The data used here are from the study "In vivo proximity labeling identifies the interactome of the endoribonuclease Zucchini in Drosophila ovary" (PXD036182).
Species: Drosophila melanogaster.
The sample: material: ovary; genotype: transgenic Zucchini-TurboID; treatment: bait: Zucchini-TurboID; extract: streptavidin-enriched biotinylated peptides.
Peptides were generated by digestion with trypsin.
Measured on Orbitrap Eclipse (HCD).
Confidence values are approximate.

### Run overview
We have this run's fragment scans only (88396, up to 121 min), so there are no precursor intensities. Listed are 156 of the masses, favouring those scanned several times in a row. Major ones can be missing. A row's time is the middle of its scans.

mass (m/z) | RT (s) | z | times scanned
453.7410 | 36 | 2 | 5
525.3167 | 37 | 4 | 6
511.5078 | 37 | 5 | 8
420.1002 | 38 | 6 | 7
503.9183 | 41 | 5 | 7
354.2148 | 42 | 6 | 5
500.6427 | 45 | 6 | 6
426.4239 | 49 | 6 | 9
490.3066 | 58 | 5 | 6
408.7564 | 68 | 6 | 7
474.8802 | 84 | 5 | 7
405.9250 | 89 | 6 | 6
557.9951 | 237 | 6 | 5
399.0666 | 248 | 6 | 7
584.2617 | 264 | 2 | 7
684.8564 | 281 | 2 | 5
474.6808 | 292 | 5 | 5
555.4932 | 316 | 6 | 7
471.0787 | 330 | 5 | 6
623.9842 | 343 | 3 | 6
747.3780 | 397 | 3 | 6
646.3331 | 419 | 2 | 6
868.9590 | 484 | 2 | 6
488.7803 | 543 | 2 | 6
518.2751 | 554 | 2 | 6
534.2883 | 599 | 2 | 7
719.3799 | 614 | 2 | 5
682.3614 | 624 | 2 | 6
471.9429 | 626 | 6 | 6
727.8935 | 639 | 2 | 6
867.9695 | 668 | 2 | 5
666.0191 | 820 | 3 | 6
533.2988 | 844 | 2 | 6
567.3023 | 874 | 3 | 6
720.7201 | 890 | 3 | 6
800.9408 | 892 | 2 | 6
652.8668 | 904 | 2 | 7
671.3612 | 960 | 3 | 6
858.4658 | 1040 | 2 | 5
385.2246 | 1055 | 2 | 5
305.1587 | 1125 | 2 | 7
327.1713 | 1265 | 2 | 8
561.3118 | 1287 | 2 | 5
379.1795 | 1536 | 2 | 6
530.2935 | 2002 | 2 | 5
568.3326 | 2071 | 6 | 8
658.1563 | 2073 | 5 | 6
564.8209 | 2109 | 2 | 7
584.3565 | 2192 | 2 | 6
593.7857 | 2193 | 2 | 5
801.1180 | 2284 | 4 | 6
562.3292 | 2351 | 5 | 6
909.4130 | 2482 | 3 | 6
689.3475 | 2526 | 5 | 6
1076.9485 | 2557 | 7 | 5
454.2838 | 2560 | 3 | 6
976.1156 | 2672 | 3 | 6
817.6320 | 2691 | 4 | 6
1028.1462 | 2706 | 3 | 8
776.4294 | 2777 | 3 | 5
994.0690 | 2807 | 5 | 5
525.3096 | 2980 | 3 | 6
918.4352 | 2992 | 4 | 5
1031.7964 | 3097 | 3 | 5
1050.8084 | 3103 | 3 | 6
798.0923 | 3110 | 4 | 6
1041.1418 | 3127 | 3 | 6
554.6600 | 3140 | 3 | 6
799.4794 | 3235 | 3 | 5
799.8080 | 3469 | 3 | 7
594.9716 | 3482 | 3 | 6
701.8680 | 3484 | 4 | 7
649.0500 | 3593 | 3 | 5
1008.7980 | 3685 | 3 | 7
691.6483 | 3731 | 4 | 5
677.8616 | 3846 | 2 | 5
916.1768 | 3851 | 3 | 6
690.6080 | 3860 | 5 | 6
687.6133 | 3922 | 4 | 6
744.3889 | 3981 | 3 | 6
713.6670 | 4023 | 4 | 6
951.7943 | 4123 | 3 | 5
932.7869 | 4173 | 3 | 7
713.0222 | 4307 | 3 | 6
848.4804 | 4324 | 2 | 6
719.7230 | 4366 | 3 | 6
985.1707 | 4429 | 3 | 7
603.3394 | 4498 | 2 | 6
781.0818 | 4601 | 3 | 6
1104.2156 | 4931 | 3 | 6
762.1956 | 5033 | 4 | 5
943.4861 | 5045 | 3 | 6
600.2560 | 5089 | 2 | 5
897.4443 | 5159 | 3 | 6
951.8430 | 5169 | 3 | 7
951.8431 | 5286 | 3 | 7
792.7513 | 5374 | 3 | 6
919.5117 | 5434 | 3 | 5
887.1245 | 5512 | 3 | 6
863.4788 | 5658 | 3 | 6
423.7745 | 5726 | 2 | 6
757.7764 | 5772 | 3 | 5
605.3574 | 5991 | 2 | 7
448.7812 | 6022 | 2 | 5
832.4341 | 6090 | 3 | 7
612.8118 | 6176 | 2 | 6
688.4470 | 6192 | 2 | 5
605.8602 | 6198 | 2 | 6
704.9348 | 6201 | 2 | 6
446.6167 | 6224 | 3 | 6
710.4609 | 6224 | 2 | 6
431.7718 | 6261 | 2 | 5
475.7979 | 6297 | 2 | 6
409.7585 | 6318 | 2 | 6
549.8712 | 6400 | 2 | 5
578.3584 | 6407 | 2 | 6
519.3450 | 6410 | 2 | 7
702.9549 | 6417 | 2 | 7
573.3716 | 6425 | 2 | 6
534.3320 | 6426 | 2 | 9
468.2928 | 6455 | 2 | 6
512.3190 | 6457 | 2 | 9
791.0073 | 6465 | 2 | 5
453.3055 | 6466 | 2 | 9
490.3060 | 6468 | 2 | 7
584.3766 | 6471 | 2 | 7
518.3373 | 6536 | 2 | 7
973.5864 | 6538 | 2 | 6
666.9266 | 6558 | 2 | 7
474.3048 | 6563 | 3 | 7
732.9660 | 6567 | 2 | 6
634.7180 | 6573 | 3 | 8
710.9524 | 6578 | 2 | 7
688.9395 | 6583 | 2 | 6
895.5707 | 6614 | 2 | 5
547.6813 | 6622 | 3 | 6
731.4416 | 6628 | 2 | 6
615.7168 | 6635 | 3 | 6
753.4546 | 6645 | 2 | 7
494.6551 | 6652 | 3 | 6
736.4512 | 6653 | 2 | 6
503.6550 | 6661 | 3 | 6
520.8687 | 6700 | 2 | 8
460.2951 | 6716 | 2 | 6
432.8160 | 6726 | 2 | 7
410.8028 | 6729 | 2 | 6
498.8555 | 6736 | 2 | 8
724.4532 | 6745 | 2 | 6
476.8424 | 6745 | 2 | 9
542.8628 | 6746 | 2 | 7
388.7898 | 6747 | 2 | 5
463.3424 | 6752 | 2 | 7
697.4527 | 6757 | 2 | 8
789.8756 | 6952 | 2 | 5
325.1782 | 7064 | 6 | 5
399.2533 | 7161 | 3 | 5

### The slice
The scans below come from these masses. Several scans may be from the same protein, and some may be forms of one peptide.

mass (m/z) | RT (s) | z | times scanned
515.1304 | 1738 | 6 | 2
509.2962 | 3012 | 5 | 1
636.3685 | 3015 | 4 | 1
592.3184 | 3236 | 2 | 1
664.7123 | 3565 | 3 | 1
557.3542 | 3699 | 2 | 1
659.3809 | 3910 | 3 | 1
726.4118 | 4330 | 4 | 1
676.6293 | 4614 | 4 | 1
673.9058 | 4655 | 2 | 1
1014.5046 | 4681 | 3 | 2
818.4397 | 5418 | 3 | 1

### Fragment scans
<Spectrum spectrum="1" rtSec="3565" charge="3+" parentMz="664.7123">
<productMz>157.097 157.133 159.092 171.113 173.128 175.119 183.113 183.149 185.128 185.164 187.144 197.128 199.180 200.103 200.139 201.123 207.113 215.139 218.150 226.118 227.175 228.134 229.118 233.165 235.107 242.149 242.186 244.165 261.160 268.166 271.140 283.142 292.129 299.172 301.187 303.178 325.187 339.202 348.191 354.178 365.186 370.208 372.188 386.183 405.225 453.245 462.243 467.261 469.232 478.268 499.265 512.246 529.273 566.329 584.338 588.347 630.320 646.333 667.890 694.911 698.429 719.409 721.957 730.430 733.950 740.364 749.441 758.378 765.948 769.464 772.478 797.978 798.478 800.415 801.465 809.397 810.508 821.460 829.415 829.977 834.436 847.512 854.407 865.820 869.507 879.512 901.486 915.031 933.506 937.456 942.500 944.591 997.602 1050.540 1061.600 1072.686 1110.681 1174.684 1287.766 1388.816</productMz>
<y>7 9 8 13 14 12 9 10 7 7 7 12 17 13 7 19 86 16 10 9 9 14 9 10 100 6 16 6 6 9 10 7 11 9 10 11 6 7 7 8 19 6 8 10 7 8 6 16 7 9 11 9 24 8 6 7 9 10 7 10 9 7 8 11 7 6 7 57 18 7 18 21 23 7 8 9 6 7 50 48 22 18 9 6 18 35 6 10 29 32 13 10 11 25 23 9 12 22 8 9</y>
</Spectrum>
Explained peaks:
200.103 internal-GAA
200.139 y2-H2O
201.123 y2-NH3
207.113 a2
218.150 y2
228.134 internal-AVG
235.107 b2
271.140 internal-GAAA
299.172 internal-AVGA
301.187 y3-CH4SO
365.186 y3
467.261 y8++
478.268 y4
694.911 y12++
698.429 y13-CH4SO++
719.409 y6
730.430 y13++
733.950 y14-CH4SO++
765.948 y14++
769.464 y15-CH4SO++
797.978 y16-CH4SO++
798.478 y16-CH4SO++ 13C
801.465 y15++
821.460 y16-NH3++
829.977 y16++
834.436 y7
847.512 y17-CH4SO++
869.507 y8-CH4SO
879.512 y17++
915.031 y18++
933.506 y8
997.602 y9-CH4SO
1061.600 y9
1110.681 y10-CH4SO
1174.684 y10
1287.766 y11
1388.816 y12
Proposed sequence: YAVGAAATILKVDQIIM[Oxidation]AK, 0.99
Protein: T-complex protein 1 subunit theta (CCT8, Q7K3J0)

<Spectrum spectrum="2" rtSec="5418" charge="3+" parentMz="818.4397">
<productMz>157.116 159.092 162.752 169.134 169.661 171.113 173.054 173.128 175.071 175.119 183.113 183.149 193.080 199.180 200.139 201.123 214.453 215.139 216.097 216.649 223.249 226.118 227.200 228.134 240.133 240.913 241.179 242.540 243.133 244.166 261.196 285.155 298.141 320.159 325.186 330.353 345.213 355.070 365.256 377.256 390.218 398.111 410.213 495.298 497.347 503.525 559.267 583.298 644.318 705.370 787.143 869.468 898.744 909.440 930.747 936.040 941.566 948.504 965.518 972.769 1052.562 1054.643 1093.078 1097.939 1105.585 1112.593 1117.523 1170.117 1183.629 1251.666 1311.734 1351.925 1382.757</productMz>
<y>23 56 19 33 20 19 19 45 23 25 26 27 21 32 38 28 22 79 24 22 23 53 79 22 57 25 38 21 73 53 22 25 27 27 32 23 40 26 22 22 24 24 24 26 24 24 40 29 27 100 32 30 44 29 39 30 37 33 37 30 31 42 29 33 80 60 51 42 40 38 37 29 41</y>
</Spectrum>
Explained peaks:
175.119 y1
215.139 a2
243.133 b2
705.370 y6
869.468 y15++
948.504 y8-NH3
965.518 y8
1105.585 y20++
1112.593 y9
1170.117 y21++
1183.629 y10
1251.666 b12-H2O
1311.734 y11
1382.757 y12
Proposed sequence: IEGSTNIQNIAKAFFIGLMTQR as its M+1 isotope, 0.90
Protein: Small ribosomal subunit protein uS5m (mRpS5, Q8SYP9)

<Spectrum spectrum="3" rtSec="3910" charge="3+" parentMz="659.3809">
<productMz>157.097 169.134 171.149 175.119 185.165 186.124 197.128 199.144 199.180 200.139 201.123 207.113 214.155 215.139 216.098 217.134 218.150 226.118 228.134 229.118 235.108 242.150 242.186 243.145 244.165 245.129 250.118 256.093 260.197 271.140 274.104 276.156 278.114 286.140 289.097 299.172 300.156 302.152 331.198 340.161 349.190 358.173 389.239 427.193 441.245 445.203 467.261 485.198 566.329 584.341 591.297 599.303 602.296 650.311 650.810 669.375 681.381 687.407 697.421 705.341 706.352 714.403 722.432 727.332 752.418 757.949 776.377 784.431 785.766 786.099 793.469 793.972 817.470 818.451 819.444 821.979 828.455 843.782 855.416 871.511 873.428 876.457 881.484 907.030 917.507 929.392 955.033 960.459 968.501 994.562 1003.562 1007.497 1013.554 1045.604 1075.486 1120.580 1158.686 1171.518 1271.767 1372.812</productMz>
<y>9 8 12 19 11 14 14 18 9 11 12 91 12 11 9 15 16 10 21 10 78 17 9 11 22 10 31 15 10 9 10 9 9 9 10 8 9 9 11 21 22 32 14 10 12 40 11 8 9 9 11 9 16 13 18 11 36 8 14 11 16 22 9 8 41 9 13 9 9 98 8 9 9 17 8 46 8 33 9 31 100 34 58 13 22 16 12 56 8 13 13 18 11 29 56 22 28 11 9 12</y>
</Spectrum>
Relative to scan 1, the neutral mass is about 15.99 Da lighter. Recurring here: scan 1's b2 and y2. Shifted by that mass: that scan's y3 to 349.190, y8 to 917.507, y9 to 1045.604, y11 to 1271.767, y12 to 1372.812.
Explained peaks:
200.139 y2-H2O
201.123 y2-NH3
207.113 a2
218.150 y2
228.134 internal-AVG
235.108 b2
271.140 internal-GAAA
299.172 internal-AVGA
349.190 y3
722.432 y13++
757.949 y14++
793.469 y15++
793.972 y15++ 13C
821.979 y16++
871.511 y17++
907.030 y18++
917.507 y8
1045.604 y9
1158.686 b12
1271.767 y11
1372.812 y12
Proposed sequence: YAVGAAATILKVDQIIMAK, 0.99
Protein: T-complex protein 1 subunit theta (CCT8, Q7K3J0)
Likely interfering peptide: VVLMGLMTALDR (2+), giving y1 175.119, b2 199.144, y6 706.352, y8 876.457, y9 1007.497, y10 1120.580

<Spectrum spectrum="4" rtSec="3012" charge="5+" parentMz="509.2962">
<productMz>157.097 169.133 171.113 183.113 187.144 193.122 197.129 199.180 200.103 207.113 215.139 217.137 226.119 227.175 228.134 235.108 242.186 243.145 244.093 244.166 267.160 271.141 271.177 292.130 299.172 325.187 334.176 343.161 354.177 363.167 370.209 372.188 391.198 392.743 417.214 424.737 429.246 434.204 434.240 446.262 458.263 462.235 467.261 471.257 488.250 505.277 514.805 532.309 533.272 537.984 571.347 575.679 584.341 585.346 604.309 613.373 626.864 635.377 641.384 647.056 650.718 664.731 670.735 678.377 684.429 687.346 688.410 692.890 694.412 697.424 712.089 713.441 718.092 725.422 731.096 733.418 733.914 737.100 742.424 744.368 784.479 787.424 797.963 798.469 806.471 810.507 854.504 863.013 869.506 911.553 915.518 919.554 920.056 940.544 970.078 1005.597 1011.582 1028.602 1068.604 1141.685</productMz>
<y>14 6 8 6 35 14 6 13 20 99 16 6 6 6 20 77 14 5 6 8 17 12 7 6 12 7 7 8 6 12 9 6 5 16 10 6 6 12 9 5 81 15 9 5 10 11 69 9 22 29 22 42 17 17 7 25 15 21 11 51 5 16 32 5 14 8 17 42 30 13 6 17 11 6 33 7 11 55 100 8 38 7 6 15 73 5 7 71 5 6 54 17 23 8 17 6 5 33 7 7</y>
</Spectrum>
Relative to scan 3, the neutral mass is about 566.32 Da heavier. Recurring here: scan 3's b2. Moved by the same mass, divided by the ion's charge: scan 3's y2 to 784.479 (y8 here), y3 to 915.518 (y9 here), y13++ to 1005.597 (y19++ here).
Explained peaks:
157.097 internal-VG
171.113 internal-AV
187.144 internal-TI-CO
197.129 internal-TI-H2O
199.180 internal-IL-CO
200.103 internal-GAA
207.113 a2
215.139 internal-TI
227.175 internal-IL
228.134 internal-AVG
235.108 b2
242.186 internal-LK
244.093 internal-DQ
244.166 y2
271.141 internal-GAAA
299.172 internal-AVGA
334.176 b3
343.161 internal-VDQ
391.198 b4
392.743 y8++
429.246 y5
434.240 a5
458.263 y9++
462.235 b5
471.257 internal-KVDQ
505.277 a6
514.805 y10++
533.272 b6
537.984 y15+++
571.347 y11++
575.679 y16+++
585.346 y6
604.309 b7
613.373 y17+++
626.864 y12-NH3++
635.377 y12++
647.056 y18+++
670.735 y19+++
687.346 b8-H2O
692.890 y13++
694.412 y20+++
713.441 y7
718.092 y21+++
733.418 y14-H2O++
733.914 y14-NH3++
737.100 y22+++
742.424 y14++
784.479 y8
797.963 y15-NH3++
806.471 y15++
854.504 y16-NH3++
863.013 y16++
915.518 y9
919.554 y17++
920.056 y17++ 13C
970.078 y18++
1005.597 y19++
1011.582 y10-NH3
1028.602 y10
1141.685 y11
Proposed sequence: YAVGAAATILKVDQIIMAKRAGGPK, 0.99
Protein: T-complex protein 1 subunit theta (CCT8, Q7K3J0)

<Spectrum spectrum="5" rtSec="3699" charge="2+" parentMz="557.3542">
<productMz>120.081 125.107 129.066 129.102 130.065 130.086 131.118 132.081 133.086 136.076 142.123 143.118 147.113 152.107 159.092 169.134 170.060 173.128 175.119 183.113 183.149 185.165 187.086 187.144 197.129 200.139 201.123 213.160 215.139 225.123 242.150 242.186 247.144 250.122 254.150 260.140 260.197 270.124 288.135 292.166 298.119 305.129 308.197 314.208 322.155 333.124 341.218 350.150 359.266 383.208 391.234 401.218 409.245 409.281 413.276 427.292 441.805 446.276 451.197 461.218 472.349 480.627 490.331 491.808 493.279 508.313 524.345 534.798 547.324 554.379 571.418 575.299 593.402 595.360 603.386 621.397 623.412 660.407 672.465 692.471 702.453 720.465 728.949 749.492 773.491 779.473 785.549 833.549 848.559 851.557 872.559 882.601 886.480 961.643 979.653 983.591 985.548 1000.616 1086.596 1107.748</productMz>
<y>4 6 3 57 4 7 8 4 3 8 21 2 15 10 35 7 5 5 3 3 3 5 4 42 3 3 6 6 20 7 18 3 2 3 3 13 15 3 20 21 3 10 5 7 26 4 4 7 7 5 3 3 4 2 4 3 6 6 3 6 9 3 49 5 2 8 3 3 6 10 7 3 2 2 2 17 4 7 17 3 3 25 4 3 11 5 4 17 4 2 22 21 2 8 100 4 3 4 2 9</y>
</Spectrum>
Explained peaks:
129.102 y1-H2O
130.086 y1-NH3
147.113 y1
159.092 imm. W
225.123 b2-NH3
242.150 b2
242.186 y2-H2O
260.197 y2
341.218 b3
446.276 y3
491.808 y8-H2O++
547.324 y4
660.407 y5
773.491 y6
872.559 y7
983.591 y8-NH3
1000.616 y8
Proposed sequence: IQVILTWLK, 0.99
Protein: Protein asteroid (ast, Q9VPW1)
Likely interfering peptide: LTWYKPPLTVLVIK (3+), giving b2 215.139, y3 359.266, b3 401.218, y4 472.349, y5 571.418, y6 672.465, y7 785.549, y8 882.601, b7 886.480, y9 979.653, y10 1107.748

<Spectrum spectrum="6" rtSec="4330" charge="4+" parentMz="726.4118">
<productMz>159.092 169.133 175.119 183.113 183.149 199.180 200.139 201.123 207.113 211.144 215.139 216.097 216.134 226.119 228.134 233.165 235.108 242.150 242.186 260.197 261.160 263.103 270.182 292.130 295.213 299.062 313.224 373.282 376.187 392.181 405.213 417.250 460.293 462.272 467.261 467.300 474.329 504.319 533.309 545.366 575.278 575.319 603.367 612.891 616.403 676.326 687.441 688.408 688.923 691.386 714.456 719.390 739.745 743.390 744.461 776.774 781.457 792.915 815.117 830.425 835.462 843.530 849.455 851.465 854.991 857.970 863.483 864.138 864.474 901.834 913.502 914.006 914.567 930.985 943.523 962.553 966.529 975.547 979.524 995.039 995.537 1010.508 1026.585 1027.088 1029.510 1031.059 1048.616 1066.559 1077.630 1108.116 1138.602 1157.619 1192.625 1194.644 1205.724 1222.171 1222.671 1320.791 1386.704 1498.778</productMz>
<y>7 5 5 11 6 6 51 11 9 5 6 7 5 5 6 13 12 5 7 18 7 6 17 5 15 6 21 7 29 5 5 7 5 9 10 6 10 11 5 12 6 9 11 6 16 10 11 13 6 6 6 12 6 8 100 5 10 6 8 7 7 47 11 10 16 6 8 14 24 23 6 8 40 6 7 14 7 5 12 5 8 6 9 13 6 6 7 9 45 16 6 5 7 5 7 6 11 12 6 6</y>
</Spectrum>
Explained peaks:
159.092 imm. W
183.113 b2-NH3
200.139 b2
207.113 internal-YA-CO
215.139 internal-TI
216.097 internal-QS
216.134 internal-SK
228.134 internal-AVG
233.165 internal-LF-CO
235.108 internal-YA
242.186 y2-H2O
260.197 y2
261.160 internal-LF
263.103 internal-FD
292.130 internal-YQ
295.213 b3-H2O
313.224 b3
373.282 y3
376.187 internal-LFD
392.181 internal-DLY
405.213 internal-LYQ
460.293 b4
462.272 internal-GLKY
474.329 y4
545.366 y5
575.319 b5
603.367 y12++
616.403 y6
687.441 y7
688.408 b6
744.461 y8
776.774 y21+++
781.457 y15++
792.915 b13++
815.117 y22+++
843.530 y9
849.455 b14++
851.465 b7
854.991 y16++
864.138 y23+++
864.474 y23+++ 13C
901.834 y24+++
913.502 b15++
914.006 b15++ 13C
914.567 y10
962.553 y18++
979.524 b8
995.039 b16++
995.537 b16++ 13C
1026.585 y19++
1027.088 y19++ 13C
1066.559 b9
1077.630 y11
1108.116 y20++
1194.644 b10
1205.724 y12
1222.171 y22++
1222.671 y22++ 13C
Proposed sequence: AKLFDLYQSKFWGLKYAVGAAATILK, 0.99
Protein: T-complex protein 1 subunit theta (CCT8, Q7K3J0)

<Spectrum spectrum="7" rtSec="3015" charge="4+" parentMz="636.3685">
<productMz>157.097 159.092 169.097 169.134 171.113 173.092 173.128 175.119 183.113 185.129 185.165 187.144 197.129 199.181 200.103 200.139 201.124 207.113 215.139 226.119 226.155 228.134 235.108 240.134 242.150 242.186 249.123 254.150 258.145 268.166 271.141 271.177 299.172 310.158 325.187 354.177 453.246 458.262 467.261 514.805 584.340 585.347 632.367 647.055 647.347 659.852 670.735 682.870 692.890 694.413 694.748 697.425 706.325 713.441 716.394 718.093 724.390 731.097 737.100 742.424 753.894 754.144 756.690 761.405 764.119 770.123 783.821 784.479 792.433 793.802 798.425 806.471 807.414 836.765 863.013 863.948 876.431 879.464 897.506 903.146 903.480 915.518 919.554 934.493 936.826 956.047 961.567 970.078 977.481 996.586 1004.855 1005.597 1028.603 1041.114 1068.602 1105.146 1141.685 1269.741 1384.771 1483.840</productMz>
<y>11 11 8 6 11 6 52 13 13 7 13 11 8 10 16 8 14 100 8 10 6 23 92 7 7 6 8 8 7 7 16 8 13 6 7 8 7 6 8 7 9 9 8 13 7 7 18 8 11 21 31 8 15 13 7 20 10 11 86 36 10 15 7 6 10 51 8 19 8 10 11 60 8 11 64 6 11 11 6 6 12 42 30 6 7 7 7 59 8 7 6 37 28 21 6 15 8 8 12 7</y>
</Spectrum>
Same neutral mass as scan 4, at another charge and at about the same time. Recurring here: scan 4's y17++, y18++, y18+++, y19++, y19+++, y20+++, y21+++ and y22+++.
Explained peaks:
157.097 internal-VG
171.113 internal-AV
173.092 internal-AT
187.144 internal-TI-CO
197.129 internal-TI-H2O
200.103 internal-GAA
200.139 internal-AK
207.113 a2
215.139 internal-TI
226.155 y2-H2O
228.134 internal-AVG
235.108 b2
242.150 internal-QI
242.186 internal-LK
271.141 internal-GAAA
299.172 internal-AVGA
458.262 y9++
514.805 y10++
585.347 y6
647.055 y18+++
670.735 y19+++
692.890 y13++
694.413 y20+++
694.748 y20+++ 13C
713.441 y7
718.093 y21+++
737.100 y22+++
742.424 y14++
770.123 y23+++
784.479 y8
793.802 y24+++
806.471 y15++
863.013 y16++
915.518 y9
919.554 y17++
961.567 y18-NH3++
970.078 y18++
996.586 y19-H2O++
1005.597 y19++
1028.603 y10
1041.114 y20++
1105.146 y22++
1141.685 y11
1269.741 y12
1384.771 y13
1483.840 y14
Proposed sequence: YAVGAAATILKVDQIIMAKRAGGPK, 0.99
Protein: T-complex protein 1 subunit theta (CCT8, Q7K3J0)

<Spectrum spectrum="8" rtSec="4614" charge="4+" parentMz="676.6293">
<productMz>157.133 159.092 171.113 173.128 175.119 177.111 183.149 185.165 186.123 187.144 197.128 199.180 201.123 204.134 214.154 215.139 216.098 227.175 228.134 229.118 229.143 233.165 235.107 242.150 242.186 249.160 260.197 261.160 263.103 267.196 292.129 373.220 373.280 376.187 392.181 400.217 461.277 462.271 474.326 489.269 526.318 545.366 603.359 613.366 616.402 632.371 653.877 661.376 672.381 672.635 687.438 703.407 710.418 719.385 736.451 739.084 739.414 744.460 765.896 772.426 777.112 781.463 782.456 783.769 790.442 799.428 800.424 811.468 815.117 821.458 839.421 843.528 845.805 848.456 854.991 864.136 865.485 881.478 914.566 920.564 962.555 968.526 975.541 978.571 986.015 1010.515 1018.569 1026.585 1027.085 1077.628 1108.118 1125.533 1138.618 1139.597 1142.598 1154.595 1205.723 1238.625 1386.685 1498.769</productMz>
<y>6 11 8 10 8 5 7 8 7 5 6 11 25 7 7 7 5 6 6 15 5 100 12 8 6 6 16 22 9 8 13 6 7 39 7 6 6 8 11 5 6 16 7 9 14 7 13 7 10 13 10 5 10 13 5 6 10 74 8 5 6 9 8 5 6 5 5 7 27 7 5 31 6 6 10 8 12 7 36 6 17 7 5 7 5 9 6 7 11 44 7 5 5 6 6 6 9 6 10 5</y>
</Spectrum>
Against scan 6, the neutral mass is about 199.13 Da lighter. Shared peaks include that scan's y12++, y15++, y16++, y18++, y19++, y20++, y22+++ and y23+++. Moved by the same mass: scan 6's b4 to 261.160 (b2 here), b5 to 376.187 (b3 here), b6 to 489.269 (b4 here).
Explained peaks:
159.092 imm. W
171.113 internal-GL
187.144 y3++
197.128 internal-TI-H2O
199.180 internal-IL-CO
201.123 internal-DL-CO
215.139 internal-TI
216.098 internal-QS
227.175 internal-IL
228.134 internal-AVG
229.118 internal-DL
233.165 a2
235.107 internal-YA
242.186 y2-H2O
260.197 y2
261.160 b2
263.103 internal-FD
292.129 internal-YQ
373.280 y3
376.187 b3
392.181 internal-DLY
461.277 a4
462.271 internal-GLKY
474.326 y4
489.269 b4
545.366 y5
603.359 y12++
616.402 y6
687.438 y7
739.084 y20+++
739.414 y20+++ 13C
744.460 y8
781.463 y15++
815.117 y22+++
843.528 y9
854.991 y16++
864.136 y23+++
914.566 y10
962.555 y18++
1026.585 y19++
1027.085 y19++ 13C
1077.628 y11
1108.118 y20++
1205.723 y12
1498.769 b12
Proposed sequence: LFDLYQSKFWGLKYAVGAAATILK, 0.99
Protein: T-complex protein 1 subunit theta (CCT8, Q7K3J0)

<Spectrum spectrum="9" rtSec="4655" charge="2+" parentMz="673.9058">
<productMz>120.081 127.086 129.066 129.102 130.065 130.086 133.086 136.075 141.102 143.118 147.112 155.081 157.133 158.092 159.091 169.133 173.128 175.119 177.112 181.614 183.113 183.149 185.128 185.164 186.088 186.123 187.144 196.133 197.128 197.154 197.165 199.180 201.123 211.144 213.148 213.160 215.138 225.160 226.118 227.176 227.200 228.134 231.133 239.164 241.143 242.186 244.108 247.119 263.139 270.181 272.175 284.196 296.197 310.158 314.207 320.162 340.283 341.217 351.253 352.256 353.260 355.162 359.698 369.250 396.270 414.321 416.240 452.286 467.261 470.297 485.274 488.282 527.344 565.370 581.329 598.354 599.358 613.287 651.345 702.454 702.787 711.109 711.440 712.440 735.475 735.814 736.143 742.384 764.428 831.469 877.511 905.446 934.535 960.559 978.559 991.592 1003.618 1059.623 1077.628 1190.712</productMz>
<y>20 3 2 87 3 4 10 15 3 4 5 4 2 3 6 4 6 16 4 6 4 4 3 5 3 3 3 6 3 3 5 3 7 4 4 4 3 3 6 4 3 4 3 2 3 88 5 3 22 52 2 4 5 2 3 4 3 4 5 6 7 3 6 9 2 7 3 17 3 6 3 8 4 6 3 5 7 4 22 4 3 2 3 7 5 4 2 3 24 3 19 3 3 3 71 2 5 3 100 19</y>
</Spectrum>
Explained peaks:
129.102 a1
136.075 imm. Y
157.133 internal-AL-CO
158.092 y1-NH3
173.128 internal-VT-CO
175.119 y1
183.113 internal-VT-H2O
185.128 internal-AL
185.164 internal-LV-CO
187.144 internal-TL-CO
197.128 internal-TL-H2O
199.180 internal-LL-CO
201.123 internal-VT
213.160 internal-LV
215.138 internal-TL
227.176 internal-LL
242.186 a2
270.181 b2
296.197 internal-LVT-H2O
314.207 internal-LVT
369.250 b3
452.286 b4-H2O
470.297 b4
488.282 y4
565.370 b5-H2O
651.345 y5
764.428 y6
877.511 y7
978.559 y8
1059.623 y9-H2O
1077.628 y9
1190.712 y10
Proposed sequence: [Carbamidomethyl]-VLVTLLYALER, 0.75
Protein: FI23938p1 (CG9149-RA, T1W0I3), if the peptide is right

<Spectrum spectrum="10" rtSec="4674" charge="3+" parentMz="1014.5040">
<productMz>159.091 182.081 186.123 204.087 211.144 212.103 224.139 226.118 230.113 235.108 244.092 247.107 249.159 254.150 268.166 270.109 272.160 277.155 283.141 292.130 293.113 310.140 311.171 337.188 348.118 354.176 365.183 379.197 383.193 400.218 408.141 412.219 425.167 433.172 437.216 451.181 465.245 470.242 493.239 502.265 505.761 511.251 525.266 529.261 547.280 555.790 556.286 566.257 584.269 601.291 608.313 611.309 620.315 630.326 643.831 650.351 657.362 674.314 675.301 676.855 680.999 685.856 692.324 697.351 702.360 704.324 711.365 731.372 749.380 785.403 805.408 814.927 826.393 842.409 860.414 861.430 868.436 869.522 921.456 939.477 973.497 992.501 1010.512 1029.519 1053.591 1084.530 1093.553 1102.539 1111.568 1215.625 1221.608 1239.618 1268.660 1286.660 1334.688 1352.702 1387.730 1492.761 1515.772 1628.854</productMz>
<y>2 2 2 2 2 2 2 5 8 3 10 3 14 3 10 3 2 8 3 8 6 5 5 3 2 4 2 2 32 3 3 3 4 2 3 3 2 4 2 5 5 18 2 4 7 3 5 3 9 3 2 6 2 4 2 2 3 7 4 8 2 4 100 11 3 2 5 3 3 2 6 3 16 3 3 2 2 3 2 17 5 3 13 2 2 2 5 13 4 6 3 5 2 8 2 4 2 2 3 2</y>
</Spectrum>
Explained peaks:
182.081 y1
212.103 internal-GAT-H2O
226.118 internal-PGA
230.113 internal-GAT
249.159 a2
254.150 internal-LSA-H2O
268.166 internal-LPG
272.160 internal-LSA
277.155 b2
283.141 internal-PGAG
292.130 y2-H2O
293.113 y2-NH3
310.140 y2
354.176 internal-PGAGA
383.193 internal-PGLD
400.218 internal-QLSA
408.141 y3-NH3
425.167 y3
451.181 internal-YADT
502.265 b5
511.251 internal-PGLDQ
630.326 b7
674.314 y6-H2O
675.301 y6-NH3
692.324 y6
731.372 b8
805.408 y7
842.409 b9-H2O
860.414 b9
973.497 b10
1084.530 b11-H2O
1102.539 b11
1215.625 b12
1268.660 b13-H2O
1286.660 b13
1515.772 b15
1628.854 b16
Proposed sequence: YLPGAGATEIELATQLSAYADTLPGLDQY, 0.99
Protein: T-complex protein 1 subunit theta (CCT8, Q7K3J0)

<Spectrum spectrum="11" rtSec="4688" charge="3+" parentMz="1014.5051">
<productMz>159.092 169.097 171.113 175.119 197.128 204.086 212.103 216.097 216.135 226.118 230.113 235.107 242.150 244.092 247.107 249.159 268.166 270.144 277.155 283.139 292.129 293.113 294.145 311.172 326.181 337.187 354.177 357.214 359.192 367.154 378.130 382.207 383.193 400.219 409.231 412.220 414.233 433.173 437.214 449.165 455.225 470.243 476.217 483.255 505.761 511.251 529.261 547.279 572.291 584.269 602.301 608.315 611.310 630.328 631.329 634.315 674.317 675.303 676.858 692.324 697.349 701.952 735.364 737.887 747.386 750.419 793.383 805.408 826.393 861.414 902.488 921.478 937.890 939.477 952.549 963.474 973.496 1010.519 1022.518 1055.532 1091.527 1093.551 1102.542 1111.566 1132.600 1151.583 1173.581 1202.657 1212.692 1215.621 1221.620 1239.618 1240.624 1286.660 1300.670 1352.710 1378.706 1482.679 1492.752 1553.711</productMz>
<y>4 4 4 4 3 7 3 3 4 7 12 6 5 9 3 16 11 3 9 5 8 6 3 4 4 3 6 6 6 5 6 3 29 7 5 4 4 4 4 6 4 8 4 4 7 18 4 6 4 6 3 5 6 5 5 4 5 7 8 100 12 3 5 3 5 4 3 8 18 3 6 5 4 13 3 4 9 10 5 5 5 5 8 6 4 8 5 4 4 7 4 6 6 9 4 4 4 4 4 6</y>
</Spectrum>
Same precursor as scan 10 and at about the same time. The peaks in common include that scan's b2, b7, b10, b11, b12, b13, y6 and y7.
Explained peaks:
212.103 internal-GAT-H2O
226.118 internal-PGA
230.113 internal-GAT
249.159 a2
268.166 internal-LPG
277.155 b2
283.139 internal-PGAG
292.129 y2-H2O
293.113 y2-NH3
354.177 internal-PGAGA
383.193 internal-PGLD
400.219 internal-QLSA
414.233 internal-LATQ
455.225 internal-PGAGAT
511.251 internal-PGLDQ
630.328 b7
674.317 y6-H2O
675.303 y6-NH3
692.324 y6
805.408 y7
973.496 b10
1102.542 b11
1215.621 b12
1286.660 b13
Proposed sequence: YLPGAGATEIELATQLSAYADTLPGLDQY, 0.90
Protein: T-complex protein 1 subunit theta (CCT8, Q7K3J0)

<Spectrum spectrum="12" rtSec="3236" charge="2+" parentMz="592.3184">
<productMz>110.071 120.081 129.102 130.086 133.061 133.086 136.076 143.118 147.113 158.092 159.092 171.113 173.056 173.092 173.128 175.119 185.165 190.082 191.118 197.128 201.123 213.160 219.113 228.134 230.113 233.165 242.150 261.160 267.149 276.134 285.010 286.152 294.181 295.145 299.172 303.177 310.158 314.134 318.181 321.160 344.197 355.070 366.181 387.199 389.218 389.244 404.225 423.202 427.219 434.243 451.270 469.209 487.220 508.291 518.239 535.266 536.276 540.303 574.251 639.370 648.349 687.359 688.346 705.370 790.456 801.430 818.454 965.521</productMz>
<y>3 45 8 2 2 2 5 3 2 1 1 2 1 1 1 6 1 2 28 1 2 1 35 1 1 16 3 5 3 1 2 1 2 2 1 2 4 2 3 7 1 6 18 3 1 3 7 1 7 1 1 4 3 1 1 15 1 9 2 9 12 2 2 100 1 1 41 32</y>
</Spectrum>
Explained peaks:
120.081 imm. F
143.118 internal-IG-CO
158.092 y1-NH3
171.113 internal-IG
175.119 y1
191.118 a2
219.113 b2
230.113 internal-TQ
233.165 internal-FI-CO
261.160 internal-FI
267.149 internal-FF-CO
286.152 y2-NH3
295.145 internal-FF
303.177 y2
318.181 internal-FIG
366.181 b3
387.199 y3-NH3
404.225 y3
518.239 y4-NH3
535.266 y4
648.349 y5
687.359 y6-H2O
688.346 y6-NH3
705.370 y6
801.430 y7-NH3
818.454 y7
965.521 y8
Proposed sequence: AFFIGLMTQR, 0.99
Protein: Small ribosomal subunit protein uS5m (mRpS5, Q8SYP9)

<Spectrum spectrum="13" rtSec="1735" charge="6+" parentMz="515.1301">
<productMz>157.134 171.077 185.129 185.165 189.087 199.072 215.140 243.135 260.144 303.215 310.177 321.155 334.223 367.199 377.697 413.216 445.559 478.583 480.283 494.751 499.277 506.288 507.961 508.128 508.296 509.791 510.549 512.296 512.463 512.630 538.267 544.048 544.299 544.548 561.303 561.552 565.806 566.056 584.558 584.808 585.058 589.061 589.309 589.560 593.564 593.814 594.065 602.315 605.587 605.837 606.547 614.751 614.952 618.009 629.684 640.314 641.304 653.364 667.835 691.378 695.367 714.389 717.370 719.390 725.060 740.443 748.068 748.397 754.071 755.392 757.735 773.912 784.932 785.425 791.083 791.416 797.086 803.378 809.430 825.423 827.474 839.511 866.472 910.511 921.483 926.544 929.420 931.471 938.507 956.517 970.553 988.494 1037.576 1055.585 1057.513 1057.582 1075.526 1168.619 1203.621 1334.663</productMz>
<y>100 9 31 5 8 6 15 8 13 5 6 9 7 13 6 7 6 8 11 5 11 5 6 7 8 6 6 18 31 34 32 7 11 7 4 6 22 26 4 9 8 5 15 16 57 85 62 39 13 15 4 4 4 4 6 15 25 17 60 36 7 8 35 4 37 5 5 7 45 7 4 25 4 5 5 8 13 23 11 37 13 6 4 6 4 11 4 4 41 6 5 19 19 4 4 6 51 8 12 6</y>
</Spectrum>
Explained peaks: nothing assigned
Proposed sequence: unassigned
Part of the spectrum fits: ALESTNARLALVMKSGKYC[Carbamidomethyl]LGYK (5+), giving b2 185.129, y2 310.177, y3 367.199, y4 480.283, y5 640.314, y6 803.378, y7 931.471, b9 956.517, y8 988.494, y9 1075.526, y10 1203.621, y11 1334.663

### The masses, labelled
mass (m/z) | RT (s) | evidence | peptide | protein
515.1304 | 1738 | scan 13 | not assigned | -
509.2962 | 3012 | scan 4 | YAVGAAATILKVDQIIMAKRAGGPK | CCT8
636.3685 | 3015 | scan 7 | YAVGAAATILKVDQIIMAKRAGGPK | CCT8
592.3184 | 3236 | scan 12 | AFFIGLMTQR | mRpS5
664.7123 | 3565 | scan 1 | YAVGAAATILKVDQIIM[Oxidation]AK | CCT8
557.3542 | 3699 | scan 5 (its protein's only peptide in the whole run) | IQVILTWLK | ast (rests on one peptide)
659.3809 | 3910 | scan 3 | YAVGAAATILKVDQIIMAK | CCT8
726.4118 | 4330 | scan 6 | AKLFDLYQSKFWGLKYAVGAAATILK | CCT8
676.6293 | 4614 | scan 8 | LFDLYQSKFWGLKYAVGAAATILK | CCT8
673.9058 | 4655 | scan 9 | [Carbamidomethyl]-VLVTLLYALER (uncertain) | FI23938p1 (T1W0I3), if the peptide is right
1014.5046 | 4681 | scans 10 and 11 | YLPGAGATEIELATQLSAYADTLPGLDQY | CCT8
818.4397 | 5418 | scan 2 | IEGSTNIQNIAKAFFIGLMTQR as its M+1 isotope | mRpS5

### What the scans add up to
- Scans 1, 3, 4, 6, 7, 8, 10 and 11: 5 peptides of T-complex protein 1 subunit theta (CCT8, Q7K3J0). These scans cover residues 408-436 and 496-535 of its 546 residues.
- Scans 2 and 12: 2 peptides of Small ribosomal subunit protein uS5m (mRpS5, Q8SYP9). These scans cover residues 289-310 of its 407 residues.